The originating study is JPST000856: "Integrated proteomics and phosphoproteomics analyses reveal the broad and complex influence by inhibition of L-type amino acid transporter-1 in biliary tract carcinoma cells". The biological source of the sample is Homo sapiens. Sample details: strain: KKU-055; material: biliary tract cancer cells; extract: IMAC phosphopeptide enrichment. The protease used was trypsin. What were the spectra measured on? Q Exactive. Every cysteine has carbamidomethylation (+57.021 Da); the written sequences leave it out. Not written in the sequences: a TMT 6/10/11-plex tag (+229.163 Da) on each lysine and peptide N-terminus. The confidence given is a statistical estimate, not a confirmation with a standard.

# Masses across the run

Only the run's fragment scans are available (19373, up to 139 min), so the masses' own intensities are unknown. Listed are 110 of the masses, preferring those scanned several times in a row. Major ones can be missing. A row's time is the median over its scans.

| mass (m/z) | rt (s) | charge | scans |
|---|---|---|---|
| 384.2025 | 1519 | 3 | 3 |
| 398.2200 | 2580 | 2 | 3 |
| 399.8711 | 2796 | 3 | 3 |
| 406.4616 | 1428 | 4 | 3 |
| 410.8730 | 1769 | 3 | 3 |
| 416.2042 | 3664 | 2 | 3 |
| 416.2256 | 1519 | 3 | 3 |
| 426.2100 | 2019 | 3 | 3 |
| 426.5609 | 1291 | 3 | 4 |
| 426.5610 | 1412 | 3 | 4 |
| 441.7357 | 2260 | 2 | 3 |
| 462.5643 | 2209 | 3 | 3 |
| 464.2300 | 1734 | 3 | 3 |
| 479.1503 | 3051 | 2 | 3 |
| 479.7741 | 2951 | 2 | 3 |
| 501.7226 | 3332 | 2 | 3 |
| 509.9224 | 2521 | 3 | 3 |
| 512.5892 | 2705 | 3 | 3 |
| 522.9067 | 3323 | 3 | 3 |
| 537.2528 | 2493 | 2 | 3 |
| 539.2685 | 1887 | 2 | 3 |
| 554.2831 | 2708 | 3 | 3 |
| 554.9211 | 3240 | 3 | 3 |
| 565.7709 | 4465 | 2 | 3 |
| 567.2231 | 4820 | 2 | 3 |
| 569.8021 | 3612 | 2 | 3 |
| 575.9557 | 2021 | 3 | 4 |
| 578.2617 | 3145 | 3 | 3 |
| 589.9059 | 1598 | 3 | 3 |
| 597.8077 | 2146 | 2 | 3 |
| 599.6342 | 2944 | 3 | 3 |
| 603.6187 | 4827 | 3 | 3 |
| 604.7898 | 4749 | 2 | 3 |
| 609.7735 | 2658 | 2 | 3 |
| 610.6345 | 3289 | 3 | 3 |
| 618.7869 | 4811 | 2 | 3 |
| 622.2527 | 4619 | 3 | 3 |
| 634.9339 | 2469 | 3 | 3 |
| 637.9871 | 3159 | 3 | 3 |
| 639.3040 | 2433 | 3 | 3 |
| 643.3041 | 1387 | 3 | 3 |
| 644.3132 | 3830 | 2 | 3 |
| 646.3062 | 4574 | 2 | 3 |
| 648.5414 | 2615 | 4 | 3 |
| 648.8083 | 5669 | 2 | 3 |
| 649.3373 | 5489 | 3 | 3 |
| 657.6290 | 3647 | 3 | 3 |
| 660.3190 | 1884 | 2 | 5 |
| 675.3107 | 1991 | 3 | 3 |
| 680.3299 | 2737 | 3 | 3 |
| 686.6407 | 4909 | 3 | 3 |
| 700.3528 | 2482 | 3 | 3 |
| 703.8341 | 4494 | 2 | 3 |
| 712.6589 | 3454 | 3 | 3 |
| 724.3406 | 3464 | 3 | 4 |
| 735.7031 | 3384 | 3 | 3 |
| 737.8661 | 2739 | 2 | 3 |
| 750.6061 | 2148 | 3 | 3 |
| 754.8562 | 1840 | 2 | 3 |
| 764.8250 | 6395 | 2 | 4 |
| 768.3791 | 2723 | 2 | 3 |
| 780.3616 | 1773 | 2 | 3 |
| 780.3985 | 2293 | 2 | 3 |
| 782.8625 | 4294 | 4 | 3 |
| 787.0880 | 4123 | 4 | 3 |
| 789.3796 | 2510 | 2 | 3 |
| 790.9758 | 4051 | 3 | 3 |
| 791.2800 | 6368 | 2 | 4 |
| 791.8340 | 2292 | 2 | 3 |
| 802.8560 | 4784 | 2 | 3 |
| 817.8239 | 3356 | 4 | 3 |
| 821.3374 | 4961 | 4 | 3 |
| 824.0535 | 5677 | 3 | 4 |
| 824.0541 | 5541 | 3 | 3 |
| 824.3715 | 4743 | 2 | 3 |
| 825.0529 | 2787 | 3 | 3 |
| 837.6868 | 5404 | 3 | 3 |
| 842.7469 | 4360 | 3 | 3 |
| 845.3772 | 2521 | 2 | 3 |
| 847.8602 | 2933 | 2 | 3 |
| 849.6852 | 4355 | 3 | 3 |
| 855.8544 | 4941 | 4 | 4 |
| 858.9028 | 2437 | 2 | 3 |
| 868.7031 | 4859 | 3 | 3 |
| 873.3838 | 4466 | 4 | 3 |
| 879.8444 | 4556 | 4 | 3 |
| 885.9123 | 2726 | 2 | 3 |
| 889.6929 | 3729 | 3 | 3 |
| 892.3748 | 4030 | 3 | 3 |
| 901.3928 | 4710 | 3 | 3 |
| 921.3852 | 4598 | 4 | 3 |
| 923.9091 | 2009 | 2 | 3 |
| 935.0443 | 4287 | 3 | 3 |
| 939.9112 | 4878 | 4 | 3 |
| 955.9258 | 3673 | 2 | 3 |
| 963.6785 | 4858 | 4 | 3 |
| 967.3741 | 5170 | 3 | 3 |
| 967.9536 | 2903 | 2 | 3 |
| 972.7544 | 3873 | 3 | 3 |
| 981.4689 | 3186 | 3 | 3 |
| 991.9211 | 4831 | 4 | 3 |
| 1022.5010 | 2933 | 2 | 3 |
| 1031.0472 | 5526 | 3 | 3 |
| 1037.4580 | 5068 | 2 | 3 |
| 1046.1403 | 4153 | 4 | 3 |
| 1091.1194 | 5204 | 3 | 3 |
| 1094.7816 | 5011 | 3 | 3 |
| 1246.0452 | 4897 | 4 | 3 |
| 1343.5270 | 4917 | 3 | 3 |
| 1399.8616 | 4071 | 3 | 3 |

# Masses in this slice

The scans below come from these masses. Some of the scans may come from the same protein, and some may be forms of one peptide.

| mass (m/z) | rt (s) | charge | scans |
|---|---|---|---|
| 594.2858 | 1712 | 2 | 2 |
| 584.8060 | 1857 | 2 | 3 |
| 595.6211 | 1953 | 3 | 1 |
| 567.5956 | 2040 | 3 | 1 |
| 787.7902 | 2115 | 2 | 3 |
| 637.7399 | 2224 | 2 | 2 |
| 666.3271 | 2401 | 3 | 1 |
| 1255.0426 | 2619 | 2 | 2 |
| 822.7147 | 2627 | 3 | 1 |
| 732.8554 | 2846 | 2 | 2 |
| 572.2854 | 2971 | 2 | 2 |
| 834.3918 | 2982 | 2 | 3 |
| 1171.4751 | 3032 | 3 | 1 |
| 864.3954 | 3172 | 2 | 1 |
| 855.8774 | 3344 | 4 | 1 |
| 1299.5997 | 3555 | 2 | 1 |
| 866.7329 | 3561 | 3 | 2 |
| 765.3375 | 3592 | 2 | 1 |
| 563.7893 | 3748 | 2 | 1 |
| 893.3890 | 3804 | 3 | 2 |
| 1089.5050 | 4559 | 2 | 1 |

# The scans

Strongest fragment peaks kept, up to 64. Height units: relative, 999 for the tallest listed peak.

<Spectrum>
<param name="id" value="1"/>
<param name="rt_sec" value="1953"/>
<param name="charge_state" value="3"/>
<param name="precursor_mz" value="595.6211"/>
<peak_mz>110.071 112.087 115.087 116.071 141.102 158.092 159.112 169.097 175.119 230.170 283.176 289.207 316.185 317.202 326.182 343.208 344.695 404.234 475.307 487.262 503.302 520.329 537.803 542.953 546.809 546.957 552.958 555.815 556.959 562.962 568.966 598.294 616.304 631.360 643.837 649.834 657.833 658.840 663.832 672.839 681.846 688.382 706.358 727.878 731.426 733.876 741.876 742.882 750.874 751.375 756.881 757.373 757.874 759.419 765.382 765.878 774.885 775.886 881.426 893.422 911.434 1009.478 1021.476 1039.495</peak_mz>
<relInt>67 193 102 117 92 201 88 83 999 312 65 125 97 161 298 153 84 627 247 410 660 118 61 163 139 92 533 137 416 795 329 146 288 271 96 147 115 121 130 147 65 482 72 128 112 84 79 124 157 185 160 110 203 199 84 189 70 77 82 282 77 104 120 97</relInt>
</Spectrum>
Suggested sequence: SSVQGASS(+79.97)REGSPAR
ID confidence: possible, 55%
Not ruled out: SSVQGAS(+79.97)SREGSPAR (unlikely, 35%)
Ions assigned (best match): y1 (175.12); p-H3PO4^3 (562.96); b3 (503.30); b2 (404.23); b5 (688.38); y5 (487.26); whole tag (230.17); y3-NH3 (326.18); y6 (616.30); b4 (631.36); a3 (475.31); y1-NH3 (158.09); b6 (759.42); immonium R-NH3 (112.09); b1 (317.20); b14-H3PO4^2 (756.88); y3 (343.21); b12-H3PO4^2 (672.84); y6-H2O (598.29); a1 (289.21); a6 (731.43); internal PA-CO (141.10); internal PA (169.10)

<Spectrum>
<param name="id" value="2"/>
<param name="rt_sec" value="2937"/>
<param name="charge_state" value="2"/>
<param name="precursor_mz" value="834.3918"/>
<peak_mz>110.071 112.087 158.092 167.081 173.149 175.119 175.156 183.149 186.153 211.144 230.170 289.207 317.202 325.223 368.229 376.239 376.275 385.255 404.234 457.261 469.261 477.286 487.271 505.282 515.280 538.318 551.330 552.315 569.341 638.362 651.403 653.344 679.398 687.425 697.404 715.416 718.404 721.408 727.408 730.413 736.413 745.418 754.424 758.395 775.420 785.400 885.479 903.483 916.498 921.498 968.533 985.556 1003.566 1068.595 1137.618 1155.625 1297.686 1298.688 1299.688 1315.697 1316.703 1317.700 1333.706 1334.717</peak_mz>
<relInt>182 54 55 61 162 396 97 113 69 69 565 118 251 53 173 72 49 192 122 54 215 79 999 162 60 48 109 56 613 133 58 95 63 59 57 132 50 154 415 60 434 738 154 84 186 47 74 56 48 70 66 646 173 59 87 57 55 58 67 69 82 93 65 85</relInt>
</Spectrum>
Suggested sequence: SST(+79.97)PLHS(+79.97)PSPIR
ID confidence: probable, 95%
Not ruled out: none
Ions assigned: b3-H3PO4 (487.27); y9-H3PO4 (985.56); y5 (569.34); whole tag (230.17); y1 (175.12); b1 (317.20); y3 (385.26); y7-H3PO4 (775.42); immonium H (110.07); y3-NH3 (368.23); y6-H3PO4 (638.36); b2 (404.23); a1 (289.21); internal PL-CO (183.15); y5-H2O (551.33); a2 (376.24); internal PL (211.14); b5-H3PO4 (697.40); y5-NH3 (552.32); y1-NH3 (158.09); immonium R-NH3 (112.09); p-H3PO4^2 (785.40)

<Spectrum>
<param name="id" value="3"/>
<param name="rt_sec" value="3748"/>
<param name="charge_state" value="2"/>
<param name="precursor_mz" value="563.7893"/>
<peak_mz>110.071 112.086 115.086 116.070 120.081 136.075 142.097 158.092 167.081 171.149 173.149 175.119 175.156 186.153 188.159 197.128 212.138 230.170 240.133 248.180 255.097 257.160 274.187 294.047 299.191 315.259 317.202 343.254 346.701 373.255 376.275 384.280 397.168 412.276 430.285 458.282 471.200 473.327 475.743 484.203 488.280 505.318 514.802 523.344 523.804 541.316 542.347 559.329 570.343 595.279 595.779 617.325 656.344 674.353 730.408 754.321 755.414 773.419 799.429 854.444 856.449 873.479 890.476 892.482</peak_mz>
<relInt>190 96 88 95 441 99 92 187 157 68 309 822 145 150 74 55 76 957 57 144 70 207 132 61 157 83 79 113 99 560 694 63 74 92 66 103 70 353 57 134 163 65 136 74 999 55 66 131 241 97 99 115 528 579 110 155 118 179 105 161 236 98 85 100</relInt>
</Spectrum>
Suggested sequence: S(+79.97)LEDVVR
ID confidence: confident, 99%
Not ruled out: none
Ions assigned: whole tag (230.17); y1 (175.12); y3 (373.26); b4-H3PO4 (656.34); y2-NH3 (257.16); y1-NH3 (158.09); y4 (488.28); b4 (754.32); p-H3PO4^2 (514.80); y2 (274.19); b5-H3PO4 (755.41); y5 (617.33); y6 (730.41); immonium R-NH3 (112.09); b2-H3PO4 (412.28); b1 (397.17); b3-H3PO4 (541.32)

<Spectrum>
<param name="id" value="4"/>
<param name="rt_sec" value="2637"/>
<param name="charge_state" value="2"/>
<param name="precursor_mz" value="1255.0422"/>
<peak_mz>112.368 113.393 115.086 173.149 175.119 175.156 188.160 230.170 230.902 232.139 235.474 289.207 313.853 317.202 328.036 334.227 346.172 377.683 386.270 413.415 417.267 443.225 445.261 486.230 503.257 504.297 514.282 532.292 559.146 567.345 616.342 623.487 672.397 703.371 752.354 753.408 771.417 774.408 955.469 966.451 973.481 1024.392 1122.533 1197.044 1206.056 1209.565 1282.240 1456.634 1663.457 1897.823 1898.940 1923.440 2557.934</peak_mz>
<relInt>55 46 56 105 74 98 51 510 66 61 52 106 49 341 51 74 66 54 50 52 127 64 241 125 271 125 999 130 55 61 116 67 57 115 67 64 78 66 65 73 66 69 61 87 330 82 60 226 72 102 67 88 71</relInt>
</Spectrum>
Suggested sequence: SQSPAAS(+79.97)DCSSSSSSASLPSSGR
ID confidence: possible, 60%
Not ruled out: SQS(+79.97)PAASDCSSSSSSASLPSSGR (unlikely, 30%); SQSPAASDCS(+79.97)SSSSSASLPSSGR (unlikely, 5%)
Ions assigned (best match): b3-H2O (514.28); whole tag (230.17); b1 (317.20); p-H3PO4^2 (1206.06); y5 (503.26); b2 (445.26); y15 (1456.63); b3 (532.29); a2 (417.27); a3 (504.30); y5-NH3 (486.23); y6 (616.34); y7 (703.37); a1 (289.21); y13 (1209.57); b6 (771.42); y1 (175.12); y21-NH3^2 (1024.39); y8 (774.41); b8-H3PO4 (955.47); b6-H2O (753.41); y2 (232.14); y12 (1122.53)

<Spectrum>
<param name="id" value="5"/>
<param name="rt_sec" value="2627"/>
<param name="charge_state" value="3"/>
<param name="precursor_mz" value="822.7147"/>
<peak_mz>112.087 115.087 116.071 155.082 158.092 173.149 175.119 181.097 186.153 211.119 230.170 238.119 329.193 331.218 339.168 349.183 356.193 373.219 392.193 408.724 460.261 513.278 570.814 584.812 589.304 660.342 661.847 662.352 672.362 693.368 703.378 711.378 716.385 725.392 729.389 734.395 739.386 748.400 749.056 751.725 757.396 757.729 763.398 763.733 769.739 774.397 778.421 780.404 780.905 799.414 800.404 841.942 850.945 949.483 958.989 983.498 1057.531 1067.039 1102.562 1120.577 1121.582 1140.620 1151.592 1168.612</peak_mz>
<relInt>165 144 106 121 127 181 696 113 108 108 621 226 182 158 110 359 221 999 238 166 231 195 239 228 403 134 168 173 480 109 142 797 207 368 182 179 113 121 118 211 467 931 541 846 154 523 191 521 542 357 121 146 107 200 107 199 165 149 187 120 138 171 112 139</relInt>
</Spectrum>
Suggested sequence: TEEARPSPAPGPGT(+79.97)PTGT(+79.97)PTR
ID confidence: probable, 95%
Not ruled out: none
Ions assigned: y3 (373.22); y7-H3PO4 (711.38); y1 (175.12); whole tag (230.17); b14-H3PO4^2 iso1 (780.91); b14-H3PO4^2 (780.40); b3 (589.30); b5-NH3 (799.41); b2 (460.26); b9^2 (584.81); y3-NH3 (356.19); b7-NH3 (983.50); y5-H3PO4 (513.28); b11^2 iso1 (662.35); a9 (1140.62); b11^2 (661.85); b5^2 (408.72); immonium R-NH3 (112.09); b1 (331.22); b9 (1168.61); b4 (660.34); y1-NH3 (158.09); b9-NH3 (1151.59)

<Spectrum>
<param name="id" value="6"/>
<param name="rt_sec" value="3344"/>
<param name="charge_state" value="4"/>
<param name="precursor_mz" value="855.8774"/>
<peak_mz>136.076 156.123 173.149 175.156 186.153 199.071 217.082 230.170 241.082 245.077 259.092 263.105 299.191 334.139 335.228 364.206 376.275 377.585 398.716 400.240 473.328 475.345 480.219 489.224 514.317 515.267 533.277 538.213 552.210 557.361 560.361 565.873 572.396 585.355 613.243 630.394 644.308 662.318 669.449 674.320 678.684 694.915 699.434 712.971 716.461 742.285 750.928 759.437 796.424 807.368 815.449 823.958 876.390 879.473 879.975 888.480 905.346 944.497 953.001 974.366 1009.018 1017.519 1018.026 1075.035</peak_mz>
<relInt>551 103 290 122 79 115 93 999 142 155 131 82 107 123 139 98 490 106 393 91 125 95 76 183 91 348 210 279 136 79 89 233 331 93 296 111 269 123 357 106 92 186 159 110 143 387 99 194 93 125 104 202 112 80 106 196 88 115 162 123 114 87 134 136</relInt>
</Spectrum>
Suggested sequence: S(+79.97)TDEYS(+79.97)EADEEEEEEEGKPSRK
ID confidence: likely, 80%
Not ruled out: ST(+79.97)DEYS(+79.97)EADEEEEEEEGKPSRK (unlikely, 15%)
Ions assigned (best match): whole tag (230.17); immonium Y (136.08); y1 (376.28); b4 (742.29); b3-H3PO4 (515.27); b3 (613.24); b4-H3PO4 (644.31); y6^2 (565.87); y10^2 (823.96); y11^2 (888.48); y9^2 (759.44); y8^2 (694.92); y12^2 (953.00); y4-NH3 (699.43); internal DE (245.08); y4 (716.46); internal EE-H2O (241.08); y14^2 (1075.04); y13^2 iso1 (1018.03); internal EE (259.09); b5-H3PO4 (807.37); b6-H3PO4 (974.37); internal TD-H2O (199.07); y13-NH3^2 (1009.02); y7^2 (630.39); y6^3 (377.59); y11-NH3^2 (879.98); y10-NH3^2 (815.45); y9-NH3^2 (750.93); internal TD (217.08); y13^3 (678.68); b2-H3PO4 (400.24); b5 (905.35); y13^2 (1017.52); y11-H2O^2 (879.47); y6-NH3^2 (557.36)

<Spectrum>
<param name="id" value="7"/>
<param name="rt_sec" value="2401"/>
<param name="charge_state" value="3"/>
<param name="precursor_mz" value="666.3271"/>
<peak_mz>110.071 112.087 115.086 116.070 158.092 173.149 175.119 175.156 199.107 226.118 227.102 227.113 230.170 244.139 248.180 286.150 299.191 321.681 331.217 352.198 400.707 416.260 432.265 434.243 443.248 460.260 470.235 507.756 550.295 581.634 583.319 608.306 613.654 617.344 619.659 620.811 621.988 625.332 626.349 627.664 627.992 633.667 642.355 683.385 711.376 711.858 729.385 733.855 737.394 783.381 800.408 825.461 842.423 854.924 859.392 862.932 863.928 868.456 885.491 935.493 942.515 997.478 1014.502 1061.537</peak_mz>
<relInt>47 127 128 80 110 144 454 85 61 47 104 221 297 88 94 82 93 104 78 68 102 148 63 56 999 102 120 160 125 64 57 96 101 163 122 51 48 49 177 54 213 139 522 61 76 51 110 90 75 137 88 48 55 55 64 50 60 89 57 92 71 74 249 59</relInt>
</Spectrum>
Suggested sequence: TES(+79.97)RDVDSRPEIQR
ID confidence: confident, 98%
Not ruled out: none
Ions assigned: y7^2 (443.25); y5 (642.36); y1 (175.12); whole tag (230.17); b7-H3PO4 (1014.50); b7-H3PO4^2 (507.76); y3 (416.26); p-H3PO4^3 (633.67); immonium R-NH3 (112.09); y9^2 (550.30); internal SRPE (470.24); y1-NH3 (158.09); internal PE (227.10); y5^2 (321.68); b2 (460.26); b5-H3PO4^2 (400.71); y7-NH3 (868.46); b5-H3PO4 (800.41); internal SR (244.14); y2-NH3 (286.15); b1 (331.22); a2 (432.27); internal PE-CO (199.11); y7 (885.49); y7-H2O^2 (434.24); b13-H3PO4^2 (862.93); y5-NH3 (625.33)

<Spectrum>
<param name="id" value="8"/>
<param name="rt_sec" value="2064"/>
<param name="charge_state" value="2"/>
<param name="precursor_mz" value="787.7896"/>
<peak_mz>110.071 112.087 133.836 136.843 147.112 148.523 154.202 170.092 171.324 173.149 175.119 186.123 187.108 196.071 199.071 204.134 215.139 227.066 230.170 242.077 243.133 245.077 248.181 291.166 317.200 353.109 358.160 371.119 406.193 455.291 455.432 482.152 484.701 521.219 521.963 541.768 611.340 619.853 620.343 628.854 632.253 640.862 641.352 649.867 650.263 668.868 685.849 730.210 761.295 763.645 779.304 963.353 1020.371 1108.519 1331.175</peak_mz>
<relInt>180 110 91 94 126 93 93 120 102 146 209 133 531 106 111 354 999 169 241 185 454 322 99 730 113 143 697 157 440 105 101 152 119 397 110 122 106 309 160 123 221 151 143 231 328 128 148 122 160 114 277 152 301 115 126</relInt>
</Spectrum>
Suggested sequence: unknown

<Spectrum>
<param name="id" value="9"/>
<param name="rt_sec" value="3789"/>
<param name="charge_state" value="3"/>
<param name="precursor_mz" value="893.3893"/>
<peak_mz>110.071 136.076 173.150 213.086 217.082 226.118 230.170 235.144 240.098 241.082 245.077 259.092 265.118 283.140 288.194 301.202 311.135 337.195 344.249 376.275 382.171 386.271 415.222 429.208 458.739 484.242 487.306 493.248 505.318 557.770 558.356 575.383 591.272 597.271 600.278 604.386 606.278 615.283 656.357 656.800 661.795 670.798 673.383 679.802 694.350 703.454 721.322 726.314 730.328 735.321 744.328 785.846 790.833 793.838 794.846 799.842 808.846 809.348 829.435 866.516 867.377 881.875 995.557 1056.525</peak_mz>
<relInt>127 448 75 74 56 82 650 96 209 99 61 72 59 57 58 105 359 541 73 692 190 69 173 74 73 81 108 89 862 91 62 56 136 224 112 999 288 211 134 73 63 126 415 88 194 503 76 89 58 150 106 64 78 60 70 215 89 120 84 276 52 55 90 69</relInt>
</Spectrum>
Suggested sequence: RTADSS(+79.97)SS(+79.97)EDEEEYVVEK
ID confidence: likely, 65%
Not ruled out: RTADSS(+79.97)S(+79.97)SEDEEEYVVEK (unlikely, 15%); RTADS(+79.97)SSS(+79.97)EDEEEYVVEK (unlikely, 10%)
Ions assigned (best match): y3 (604.39); y2 (505.32); y1 (376.28); whole tag (230.17); b4^2 (337.20); y4 (703.45); immonium Y (136.08); b4 (673.38); y5 (866.52); b6-H3PO4^2 (415.22); b4-NH3 (656.36); y2-H2O (487.31); internal EE-H2O (241.08); y6 (995.56); b6-H3PO4 (829.44); b7-H3PO4^2 (458.74); internal EE (259.09); b1 (386.27); b3 (558.36); internal ED (245.08); internal ED-CO (217.08); y12-H2O^2 (867.38)

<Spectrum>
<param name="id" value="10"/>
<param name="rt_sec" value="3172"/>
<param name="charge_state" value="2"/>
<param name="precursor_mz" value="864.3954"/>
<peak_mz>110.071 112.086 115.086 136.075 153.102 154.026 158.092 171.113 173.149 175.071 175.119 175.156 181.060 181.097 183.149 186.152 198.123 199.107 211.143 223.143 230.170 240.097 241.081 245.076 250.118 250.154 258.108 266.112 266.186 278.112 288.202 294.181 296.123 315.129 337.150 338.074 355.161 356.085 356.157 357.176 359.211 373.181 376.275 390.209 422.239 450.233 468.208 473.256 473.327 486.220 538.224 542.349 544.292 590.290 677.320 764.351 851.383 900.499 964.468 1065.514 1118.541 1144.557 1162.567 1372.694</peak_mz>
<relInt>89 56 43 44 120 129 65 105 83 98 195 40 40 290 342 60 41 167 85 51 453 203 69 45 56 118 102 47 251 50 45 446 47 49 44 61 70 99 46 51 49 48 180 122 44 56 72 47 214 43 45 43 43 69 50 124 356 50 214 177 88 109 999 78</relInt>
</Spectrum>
Suggested sequence: unknown

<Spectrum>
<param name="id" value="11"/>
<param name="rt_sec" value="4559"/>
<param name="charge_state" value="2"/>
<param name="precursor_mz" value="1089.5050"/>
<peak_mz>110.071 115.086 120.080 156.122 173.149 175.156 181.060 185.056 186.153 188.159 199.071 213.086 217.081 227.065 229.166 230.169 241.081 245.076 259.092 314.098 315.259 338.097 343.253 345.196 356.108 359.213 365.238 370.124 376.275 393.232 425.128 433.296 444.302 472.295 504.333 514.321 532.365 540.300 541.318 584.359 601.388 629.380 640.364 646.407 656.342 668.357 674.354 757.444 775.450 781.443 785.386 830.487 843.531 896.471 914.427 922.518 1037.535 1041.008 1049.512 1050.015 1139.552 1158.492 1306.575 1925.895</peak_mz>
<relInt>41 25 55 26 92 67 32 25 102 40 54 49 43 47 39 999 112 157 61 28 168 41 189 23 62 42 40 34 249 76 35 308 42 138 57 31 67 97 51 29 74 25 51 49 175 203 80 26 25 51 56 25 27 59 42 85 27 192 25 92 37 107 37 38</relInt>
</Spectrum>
Suggested sequence: IES(+79.97)DEEEDFENVGK
ID confidence: probable, 90%
Not ruled out: none
Ions assigned: whole tag (230.17); y2 (433.30); y1 (376.28); b1 (343.25); b4-H3PO4 (656.34); a1 (315.26); b2 (472.30); b8-H3PO4 (1158.49); y6 (922.52); y3 (532.37); b5-H3PO4 (785.39); immonium F (120.08); b3-H3PO4 (541.32); y4 (646.41); a2 (444.30); b6-H3PO4 (914.43); y7 (1037.54); y5-H2O (757.44); y4-NH3 (629.38); y5 (775.45)

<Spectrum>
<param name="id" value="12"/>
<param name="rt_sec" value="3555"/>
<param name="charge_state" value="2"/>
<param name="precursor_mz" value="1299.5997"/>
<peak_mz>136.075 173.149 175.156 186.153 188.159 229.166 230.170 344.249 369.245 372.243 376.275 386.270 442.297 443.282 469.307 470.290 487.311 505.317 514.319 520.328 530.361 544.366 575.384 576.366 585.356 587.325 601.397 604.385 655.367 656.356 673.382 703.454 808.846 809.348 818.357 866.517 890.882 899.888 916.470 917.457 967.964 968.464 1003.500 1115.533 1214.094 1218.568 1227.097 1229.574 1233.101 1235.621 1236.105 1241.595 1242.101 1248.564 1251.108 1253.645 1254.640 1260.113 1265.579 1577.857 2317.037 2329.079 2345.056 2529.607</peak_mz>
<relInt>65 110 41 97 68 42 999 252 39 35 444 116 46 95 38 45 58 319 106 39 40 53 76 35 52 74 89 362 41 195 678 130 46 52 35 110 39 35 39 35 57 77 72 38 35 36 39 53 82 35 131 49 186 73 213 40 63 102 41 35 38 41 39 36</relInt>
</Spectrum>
Suggested sequence: RTADSSSS(+79.97)EDEEEYVVEK
ID confidence: possible, 50%
Not ruled out: RTADSS(+79.97)SSEDEEEYVVEK (unlikely, 20%); RTADSSS(+79.97)SEDEEEYVVEK (unlikely, 15%); RTADS(+79.97)SSSEDEEEYVVEK (unlikely, 10%)
Ions assigned (best match): whole tag (230.17); b4 (673.38); y1 (376.28); y3 (604.39); y2 (505.32); b4-NH3 (656.36); y4 (703.45); b1 (386.27); y5 (866.52); b8-H3PO4 (1003.50); immonium Y (136.08); b2-NH3 (470.29); b4-H2O (655.37); a3 (530.36); y8 (1253.65); b7-H2O (916.47); b2-H2O (469.31); y8-H2O (1235.62); b7-NH3 (917.46)

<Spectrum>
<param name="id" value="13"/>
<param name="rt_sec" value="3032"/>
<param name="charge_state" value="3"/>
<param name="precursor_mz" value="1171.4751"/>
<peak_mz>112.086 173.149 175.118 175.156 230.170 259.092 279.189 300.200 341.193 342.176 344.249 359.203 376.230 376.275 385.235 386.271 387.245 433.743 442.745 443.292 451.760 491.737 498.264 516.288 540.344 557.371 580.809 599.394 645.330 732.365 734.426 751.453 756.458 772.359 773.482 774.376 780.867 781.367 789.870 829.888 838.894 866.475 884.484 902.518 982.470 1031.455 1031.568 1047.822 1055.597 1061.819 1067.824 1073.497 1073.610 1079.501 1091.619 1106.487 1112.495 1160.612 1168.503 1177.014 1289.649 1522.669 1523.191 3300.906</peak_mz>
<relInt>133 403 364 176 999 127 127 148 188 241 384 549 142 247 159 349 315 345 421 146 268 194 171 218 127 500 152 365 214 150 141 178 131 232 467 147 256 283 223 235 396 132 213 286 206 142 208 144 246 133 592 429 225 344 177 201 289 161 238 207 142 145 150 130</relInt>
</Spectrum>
Suggested sequence: RGRS(+79.97)TDEY(+79.97)S(+79.97)EADEEEEEEEGKPSR
ID confidence: possible, 40%
Not ruled out: RGRST(+79.97)DEY(+79.97)S(+79.97)EADEEEEEEEGKPSR (unlikely, 30%); something else (unlikely, 30%)
Ions assigned (best match): whole tag (230.17); y3 (359.20); y5 (773.48); b6-H3PO4^2 (442.75); y12^2 (838.89); b3 (599.39); y1 (175.12); b1 (386.27); y5^2 (387.25); y6 (902.52); y3-NH3 (342.18); y12-H2O^2 (829.89); y7^2 (516.29); y9^2 (645.33); b6-H3PO4 (884.48); y7 (1031.57); b6 (982.47); b6^2 (491.74); y3-H2O (341.19); y8 (1160.61); b5-H3PO4^2 (385.24); y8^2 (580.81); b3^2 (300.20); y11^2 (774.38); b2 (443.29); y9 (1289.65); immonium R-NH3 (112.09); y5-NH3 (756.46); internal EE (259.09)

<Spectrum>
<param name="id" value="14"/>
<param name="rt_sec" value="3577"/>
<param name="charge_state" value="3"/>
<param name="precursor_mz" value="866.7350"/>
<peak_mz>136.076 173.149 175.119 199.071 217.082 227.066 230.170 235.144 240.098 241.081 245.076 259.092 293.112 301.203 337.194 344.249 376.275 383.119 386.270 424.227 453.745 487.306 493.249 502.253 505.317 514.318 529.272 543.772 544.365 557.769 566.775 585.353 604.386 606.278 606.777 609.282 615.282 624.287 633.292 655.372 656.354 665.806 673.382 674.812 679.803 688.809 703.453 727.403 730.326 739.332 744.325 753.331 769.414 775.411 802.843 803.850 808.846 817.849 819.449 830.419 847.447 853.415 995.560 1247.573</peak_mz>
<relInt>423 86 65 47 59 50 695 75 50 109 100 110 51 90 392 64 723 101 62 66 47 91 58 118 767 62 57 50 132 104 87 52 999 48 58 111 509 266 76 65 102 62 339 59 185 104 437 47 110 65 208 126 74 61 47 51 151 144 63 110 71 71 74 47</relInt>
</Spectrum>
Suggested sequence: RTADSSSS(+79.97)EDEEEYVVEK
ID confidence: possible, 55%
Not ruled out: RTADSSS(+79.97)SEDEEEYVVEK (possible, 45%)
Ions assigned (best match): y3 (604.39); y2 (505.32); y1 (376.28); whole tag (230.17); y4 (703.45); immonium Y (136.08); b4^2 (337.19); b4 (673.38); b10-H3PO4^2 (624.29); b13-H3PO4^2 (817.85); b12-H3PO4^2 (753.33); b8-H3PO4^2 (502.25); internal EE (259.09); b6-NH3 (830.42); internal EE-H2O (241.08); b11-H3PO4^2 (688.81); b4-NH3 (656.35); internal ED (245.08); y2-H2O (487.31); b9-H3PO4^2 (566.78); y6 (995.56); b6 (847.45); b6^2 (424.23); b4-H2O (655.37); a6 (819.45); b1 (386.27); internal ED-CO (217.08); internal EY (293.11); internal ED-H2O (227.07); b10-H3PO4 (1247.57)

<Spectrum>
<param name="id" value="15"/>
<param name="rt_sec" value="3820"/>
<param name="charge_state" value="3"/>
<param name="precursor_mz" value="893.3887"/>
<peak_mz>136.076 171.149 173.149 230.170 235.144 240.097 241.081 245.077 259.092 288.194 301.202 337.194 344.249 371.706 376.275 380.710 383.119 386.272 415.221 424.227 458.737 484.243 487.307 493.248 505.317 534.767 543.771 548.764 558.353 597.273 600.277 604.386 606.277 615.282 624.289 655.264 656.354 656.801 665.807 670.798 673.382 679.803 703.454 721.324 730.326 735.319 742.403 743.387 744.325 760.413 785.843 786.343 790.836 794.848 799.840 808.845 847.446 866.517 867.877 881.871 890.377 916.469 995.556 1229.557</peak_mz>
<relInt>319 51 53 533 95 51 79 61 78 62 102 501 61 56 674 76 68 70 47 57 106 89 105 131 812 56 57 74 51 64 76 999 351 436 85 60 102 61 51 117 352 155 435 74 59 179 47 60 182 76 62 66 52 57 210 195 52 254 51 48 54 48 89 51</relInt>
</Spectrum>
Suggested sequence: RTADSSS(+79.97)S(+79.97)EDEEEYVVEK
ID confidence: probable, 85%
Not ruled out: RTADSS(+79.97)SS(+79.97)EDEEEYVVEK (unlikely, 10%)
Ions assigned (best match): y3 (604.39); y2 (505.32); y1 (376.28); whole tag (230.17); b4^2 (337.19); y4 (703.45); b4 (673.38); immonium Y (136.08); y5 (866.52); b7-H3PO4^2 (458.74); y2-H2O (487.31); b4-NH3 (656.35); y6 (995.56); internal EE-H2O (241.08); internal EE (259.09); b5^2 (380.71); b5 (760.41); b1 (386.27); internal ED (245.08); b5-NH3 (743.39); b6^2 (424.23); b5-H2O^2 (371.71); b6 (847.45); b3 (558.35); b7-H3PO4 (916.47); b6-H2O^2 (415.22); b5-H2O (742.40)

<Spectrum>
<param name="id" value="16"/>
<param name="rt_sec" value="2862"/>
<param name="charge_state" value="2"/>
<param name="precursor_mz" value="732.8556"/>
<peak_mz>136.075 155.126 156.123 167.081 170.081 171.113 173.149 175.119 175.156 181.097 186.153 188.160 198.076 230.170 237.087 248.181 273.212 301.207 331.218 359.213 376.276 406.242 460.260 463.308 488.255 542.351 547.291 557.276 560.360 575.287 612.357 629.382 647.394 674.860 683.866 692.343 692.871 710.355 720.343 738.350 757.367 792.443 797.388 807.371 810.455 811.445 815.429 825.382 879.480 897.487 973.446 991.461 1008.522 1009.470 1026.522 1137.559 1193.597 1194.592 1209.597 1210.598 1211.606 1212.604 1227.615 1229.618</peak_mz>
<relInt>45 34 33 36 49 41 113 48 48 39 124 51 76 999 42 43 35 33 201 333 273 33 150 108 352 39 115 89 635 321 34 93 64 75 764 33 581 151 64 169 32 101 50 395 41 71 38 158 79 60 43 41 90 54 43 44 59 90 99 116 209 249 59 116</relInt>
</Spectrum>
Suggested sequence: EESYS(+79.97)PSK
ID confidence: confident, 99%
Not ruled out: none
Ions assigned: whole tag (230.17); p-H3PO4^2 (683.87); y3 (560.36); b5-H3PO4 (807.37); b2 (488.26); b1 (359.21); b3 (575.29); y1 (376.28); a1 (331.22); b4 (738.35); a4 (710.36); a2 (460.26); a3 (547.29); y2 (463.31); y5-H3PO4 (792.44); y4-H3PO4 (629.38); y7-H3PO4 (1008.52); b3-H2O (557.28); y6-H3PO4 (879.48); b4-H2O (720.34); immonium Y (136.08); b7-H3PO4 (991.46); y3-H2O (542.35)

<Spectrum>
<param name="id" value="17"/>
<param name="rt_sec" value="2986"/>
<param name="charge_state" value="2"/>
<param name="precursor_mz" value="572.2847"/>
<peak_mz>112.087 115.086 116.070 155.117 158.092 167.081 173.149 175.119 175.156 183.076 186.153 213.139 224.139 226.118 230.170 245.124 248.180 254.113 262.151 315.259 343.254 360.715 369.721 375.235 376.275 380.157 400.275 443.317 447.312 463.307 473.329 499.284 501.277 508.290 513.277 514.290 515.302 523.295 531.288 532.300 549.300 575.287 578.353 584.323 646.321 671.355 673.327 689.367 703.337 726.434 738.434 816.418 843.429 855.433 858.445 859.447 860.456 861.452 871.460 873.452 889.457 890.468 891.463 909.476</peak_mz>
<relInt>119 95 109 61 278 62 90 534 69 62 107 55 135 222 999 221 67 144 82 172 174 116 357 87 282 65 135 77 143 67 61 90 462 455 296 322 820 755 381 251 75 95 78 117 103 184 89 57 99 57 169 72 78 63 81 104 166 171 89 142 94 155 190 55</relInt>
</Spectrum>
Suggested sequence: LGDSS(+79.97)LSR
ID confidence: likely, 65%
Not ruled out: LGDS(+79.97)SLSR (unlikely, 30%)
Ions assigned (best match): whole tag (230.17); b3 (515.30); p-H3PO4^2 (523.30); y1 (175.12); y5-H3PO4 (531.29); y1-NH3 (158.09); y2-NH3 (245.12); b5-H3PO4 (671.36); b1 (343.25); a1 (315.26); b2 (400.28); immonium R-NH3 (112.09); b4-H2O (584.32); y7-H3PO4 (703.34); y3 (375.24); y2 (262.15)

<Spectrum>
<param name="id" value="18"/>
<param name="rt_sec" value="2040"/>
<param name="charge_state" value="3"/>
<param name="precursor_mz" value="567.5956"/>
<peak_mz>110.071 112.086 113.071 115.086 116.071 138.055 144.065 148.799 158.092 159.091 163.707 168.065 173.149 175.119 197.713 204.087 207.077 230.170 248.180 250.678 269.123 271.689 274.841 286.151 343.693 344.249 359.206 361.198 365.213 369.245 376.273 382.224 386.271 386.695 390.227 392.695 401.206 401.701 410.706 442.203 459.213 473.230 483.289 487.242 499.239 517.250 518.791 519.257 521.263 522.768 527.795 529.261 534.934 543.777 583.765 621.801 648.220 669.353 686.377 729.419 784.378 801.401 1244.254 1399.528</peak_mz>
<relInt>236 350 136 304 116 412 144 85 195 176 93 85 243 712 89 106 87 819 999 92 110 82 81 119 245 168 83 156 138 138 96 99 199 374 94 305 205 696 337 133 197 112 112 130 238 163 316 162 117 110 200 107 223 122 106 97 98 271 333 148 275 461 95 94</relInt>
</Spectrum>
Suggested sequence: RGGADDERSS(+79.97)WR
ID confidence: likely, 80%
Not ruled out: RGGADDERS(+79.97)SWR (unlikely, 20%)
Ions assigned (best match): whole tag (230.17); y1 (175.12); y6-H3PO4^2 (401.70); b6 (801.40); immonium R-NH3 (112.09); b5 (686.38); b6-NH3^2 (392.70); b6-NH3 (784.38); b5-NH3 (669.35); b5^2 (343.69); p-H3PO4^3 (534.93); b6^2 (401.21); b1 (386.27); y7-H3PO4^2 (459.21); y1-NH3 (158.09); immonium W (159.09); y4-H3PO4 (517.25); y2 (361.20); b8^2 (543.78); b3-NH3 (483.29); b10-H3PO4^2 (621.80)

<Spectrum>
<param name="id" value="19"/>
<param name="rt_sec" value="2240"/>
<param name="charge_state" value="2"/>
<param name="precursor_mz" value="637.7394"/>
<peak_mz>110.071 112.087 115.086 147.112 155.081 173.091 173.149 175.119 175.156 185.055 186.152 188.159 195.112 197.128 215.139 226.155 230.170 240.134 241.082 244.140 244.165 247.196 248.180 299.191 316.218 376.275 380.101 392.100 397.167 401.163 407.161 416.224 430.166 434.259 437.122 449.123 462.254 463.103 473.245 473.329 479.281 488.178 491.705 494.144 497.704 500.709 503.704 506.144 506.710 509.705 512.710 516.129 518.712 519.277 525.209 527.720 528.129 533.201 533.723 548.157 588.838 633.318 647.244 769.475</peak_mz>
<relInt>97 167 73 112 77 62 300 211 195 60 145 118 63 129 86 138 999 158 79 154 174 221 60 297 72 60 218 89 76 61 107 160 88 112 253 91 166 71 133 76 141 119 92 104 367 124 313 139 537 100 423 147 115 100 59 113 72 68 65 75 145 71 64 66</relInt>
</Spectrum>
Suggested sequence: unidentified

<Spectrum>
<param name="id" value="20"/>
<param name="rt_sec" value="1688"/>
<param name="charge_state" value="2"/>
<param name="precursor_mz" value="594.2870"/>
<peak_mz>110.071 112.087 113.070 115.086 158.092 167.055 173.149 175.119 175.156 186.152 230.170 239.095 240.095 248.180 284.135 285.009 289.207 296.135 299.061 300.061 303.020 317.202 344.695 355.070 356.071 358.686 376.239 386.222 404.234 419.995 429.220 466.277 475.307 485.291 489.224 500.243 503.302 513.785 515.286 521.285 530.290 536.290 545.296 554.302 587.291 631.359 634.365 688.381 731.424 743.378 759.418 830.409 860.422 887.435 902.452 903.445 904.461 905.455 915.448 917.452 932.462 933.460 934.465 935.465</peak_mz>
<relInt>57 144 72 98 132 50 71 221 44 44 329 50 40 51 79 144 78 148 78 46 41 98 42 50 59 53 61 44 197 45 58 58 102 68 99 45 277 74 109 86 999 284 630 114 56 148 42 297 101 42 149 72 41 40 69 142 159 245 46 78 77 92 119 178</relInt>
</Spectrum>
Suggested sequence: SSVQGASS(+79.97)R
ID confidence: likely, 80%
Not ruled out: SSVQGAS(+79.97)SR (unlikely, 20%)
Ions assigned (best match): p-H3PO4^2 (545.30); whole tag (230.17); b5 (688.38); b3 (503.30); y1 (175.12); b2 (404.23); b6 (759.42); b4 (631.36); immonium R-NH3 (112.09); y1-NH3 (158.09); a3 (475.31); a6 (731.42); b1 (317.20); a1 (289.21); b3-H2O (485.29); a2 (376.24); y6-H3PO4 (587.29); b2-H2O (386.22)

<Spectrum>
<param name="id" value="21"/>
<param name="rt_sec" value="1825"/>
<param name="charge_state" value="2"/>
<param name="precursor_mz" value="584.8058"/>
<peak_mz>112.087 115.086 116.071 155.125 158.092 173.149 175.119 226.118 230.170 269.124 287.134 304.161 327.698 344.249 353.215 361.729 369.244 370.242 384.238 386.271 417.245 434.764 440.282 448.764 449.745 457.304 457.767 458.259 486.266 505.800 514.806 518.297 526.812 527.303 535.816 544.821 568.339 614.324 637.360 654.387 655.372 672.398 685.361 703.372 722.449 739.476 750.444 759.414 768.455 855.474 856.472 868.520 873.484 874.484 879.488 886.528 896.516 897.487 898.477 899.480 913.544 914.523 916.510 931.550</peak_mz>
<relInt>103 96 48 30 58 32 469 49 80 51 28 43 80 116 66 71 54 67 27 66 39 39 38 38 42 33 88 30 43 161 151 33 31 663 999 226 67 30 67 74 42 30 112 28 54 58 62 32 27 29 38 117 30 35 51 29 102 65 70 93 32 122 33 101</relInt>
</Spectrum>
Suggested sequence: RAQS(+79.97)IER
ID confidence: confident, 99%
Not ruled out: none
Ions assigned: p-H3PO4^2 (535.82); y1 (175.12); y6-H3PO4 (685.36); immonium R-NH3 (112.09); b6-H3PO4 (896.52); whole tag (230.17); b4-H3PO4^2 (327.70); b4-H3PO4 (654.39); b3-NH3 (568.34); b1 (386.27); y1-NH3 (158.09); y4-H3PO4 (486.27); y2 (304.16); y3 (417.25); b2-NH3 (440.28); b6-H3PO4^2 (448.76); b2 (457.30); y5-H3PO4 (614.32); y2-NH3 (287.13); b5-H3PO4^2 (384.24)

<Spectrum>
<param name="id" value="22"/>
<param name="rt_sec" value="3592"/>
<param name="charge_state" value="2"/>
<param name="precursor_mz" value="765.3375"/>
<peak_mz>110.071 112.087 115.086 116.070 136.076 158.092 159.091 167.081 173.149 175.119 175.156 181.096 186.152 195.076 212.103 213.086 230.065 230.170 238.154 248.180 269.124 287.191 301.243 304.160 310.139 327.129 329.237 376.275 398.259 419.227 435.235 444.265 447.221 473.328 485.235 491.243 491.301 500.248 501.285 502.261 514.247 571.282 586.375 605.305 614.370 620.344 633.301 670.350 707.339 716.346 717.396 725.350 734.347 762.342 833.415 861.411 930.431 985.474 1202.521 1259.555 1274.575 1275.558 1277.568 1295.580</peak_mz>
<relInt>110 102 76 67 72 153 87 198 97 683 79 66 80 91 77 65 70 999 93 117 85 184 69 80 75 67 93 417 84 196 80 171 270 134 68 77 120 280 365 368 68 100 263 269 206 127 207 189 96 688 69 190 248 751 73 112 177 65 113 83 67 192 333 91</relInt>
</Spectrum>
Suggested sequence: GCWEVS(+79.97)PTER
ID confidence: confident, 99%
Not ruled out: none
Ions assigned: whole tag (230.17); b4 (762.34); p-H3PO4^2 (716.35); y1 (175.12); y4 (502.26); b2 (447.22); a3 (605.31); a4 (734.35); b3 (633.30); a2 (419.23); y6-H3PO4 (670.35); b1 (287.19); b6-H3PO4 (930.43); y1-NH3 (158.09); b5 (861.41); immonium R-NH3 (112.09); y5-H3PO4 (571.28); immonium W (159.09); y2 (304.16); a5 (833.42); y4-NH3 (485.24); y8-H3PO4 (985.47)

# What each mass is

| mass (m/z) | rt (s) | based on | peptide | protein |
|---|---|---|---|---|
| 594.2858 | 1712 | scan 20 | SSVQGASS(+79.97)R (site uncertain) | BAG3 |
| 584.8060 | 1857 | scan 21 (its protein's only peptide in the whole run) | RAQS(+79.97)IER | EI24 (rests on one peptide) |
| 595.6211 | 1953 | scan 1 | SSVQGASS(+79.97)REGSPAR (site uncertain) | BAG3 |
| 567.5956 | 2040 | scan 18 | RGGADDERSS(+79.97)WR (site uncertain) | EIF3A |
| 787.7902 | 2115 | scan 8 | unassigned | - |
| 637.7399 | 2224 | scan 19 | unassigned | - |
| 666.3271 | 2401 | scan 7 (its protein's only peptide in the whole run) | TES(+79.97)RDVDSRPEIQR | CMTM4 (rests on one peptide) |
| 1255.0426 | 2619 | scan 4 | SQSPAAS(+79.97)DCSSSSSSASLPSSGR (site uncertain) | BAG3 |
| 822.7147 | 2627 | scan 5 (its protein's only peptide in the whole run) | TEEARPSPAPGPGT(+79.97)PTGT(+79.97)PTR | TBC1D10B (rests on one peptide) |
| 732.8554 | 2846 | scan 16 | EESYS(+79.97)PSK | RSF1 |
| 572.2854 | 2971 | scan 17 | LGDSS(+79.97)LSR (site uncertain) | EIF3A |
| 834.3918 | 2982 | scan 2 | SST(+79.97)PLHS(+79.97)PSPIR | BAG3 |
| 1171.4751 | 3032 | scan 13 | RGRS(+79.97)TDEY(+79.97)S(+79.97)EADEEEEEEEGKPSR (only a guess) | RSF1, if the peptide is right |
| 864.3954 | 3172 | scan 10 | unassigned | - |
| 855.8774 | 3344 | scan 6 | S(+79.97)TDEYS(+79.97)EADEEEEEEEGKPSRK (site uncertain) | RSF1 |
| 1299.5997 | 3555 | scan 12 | RTADSSSS(+79.97)EDEEEYVVEK (site uncertain) | CBX5 |
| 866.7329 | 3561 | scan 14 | RTADSSSS(+79.97)EDEEEYVVEK (site uncertain) | CBX5 |
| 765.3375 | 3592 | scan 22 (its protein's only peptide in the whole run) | GCWEVS(+79.97)PTER | ASPM (rests on one peptide) |
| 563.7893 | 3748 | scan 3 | S(+79.97)LEDVVR | EIF3A (or a close relative) |
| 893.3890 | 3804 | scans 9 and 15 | RTADSSS(+79.97)S(+79.97)EDEEEYVVEK (site uncertain) | CBX5 |
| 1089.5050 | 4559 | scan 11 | IES(+79.97)DEEEDFENVGK | RSF1 |

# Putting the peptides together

- Scans 1, 2, 4 and 20: 4 peptides of BAG family molecular chaperone regulator 3 (BAG3, O95817). These scans cover residues 171-193 and 268-294 of its 575 residues.
- Scans 3, 17 and 18: 3 peptides of Eukaryotic translation initiation factor 3 subunit A (EIF3A, Q14152). These scans cover residues 85-91, 878-885 and 1050-1061 of its 1382 residues. 1 of the peptides could also come from a close relative.
- Scans 6, 11 and 16: 3 peptides of Remodeling and spacing factor 1 (RSF1, Q96T23). These scans cover residues 469-476, 1277-1298 and 1343-1356 of its 1441 residues. Scan 13 may belong here too.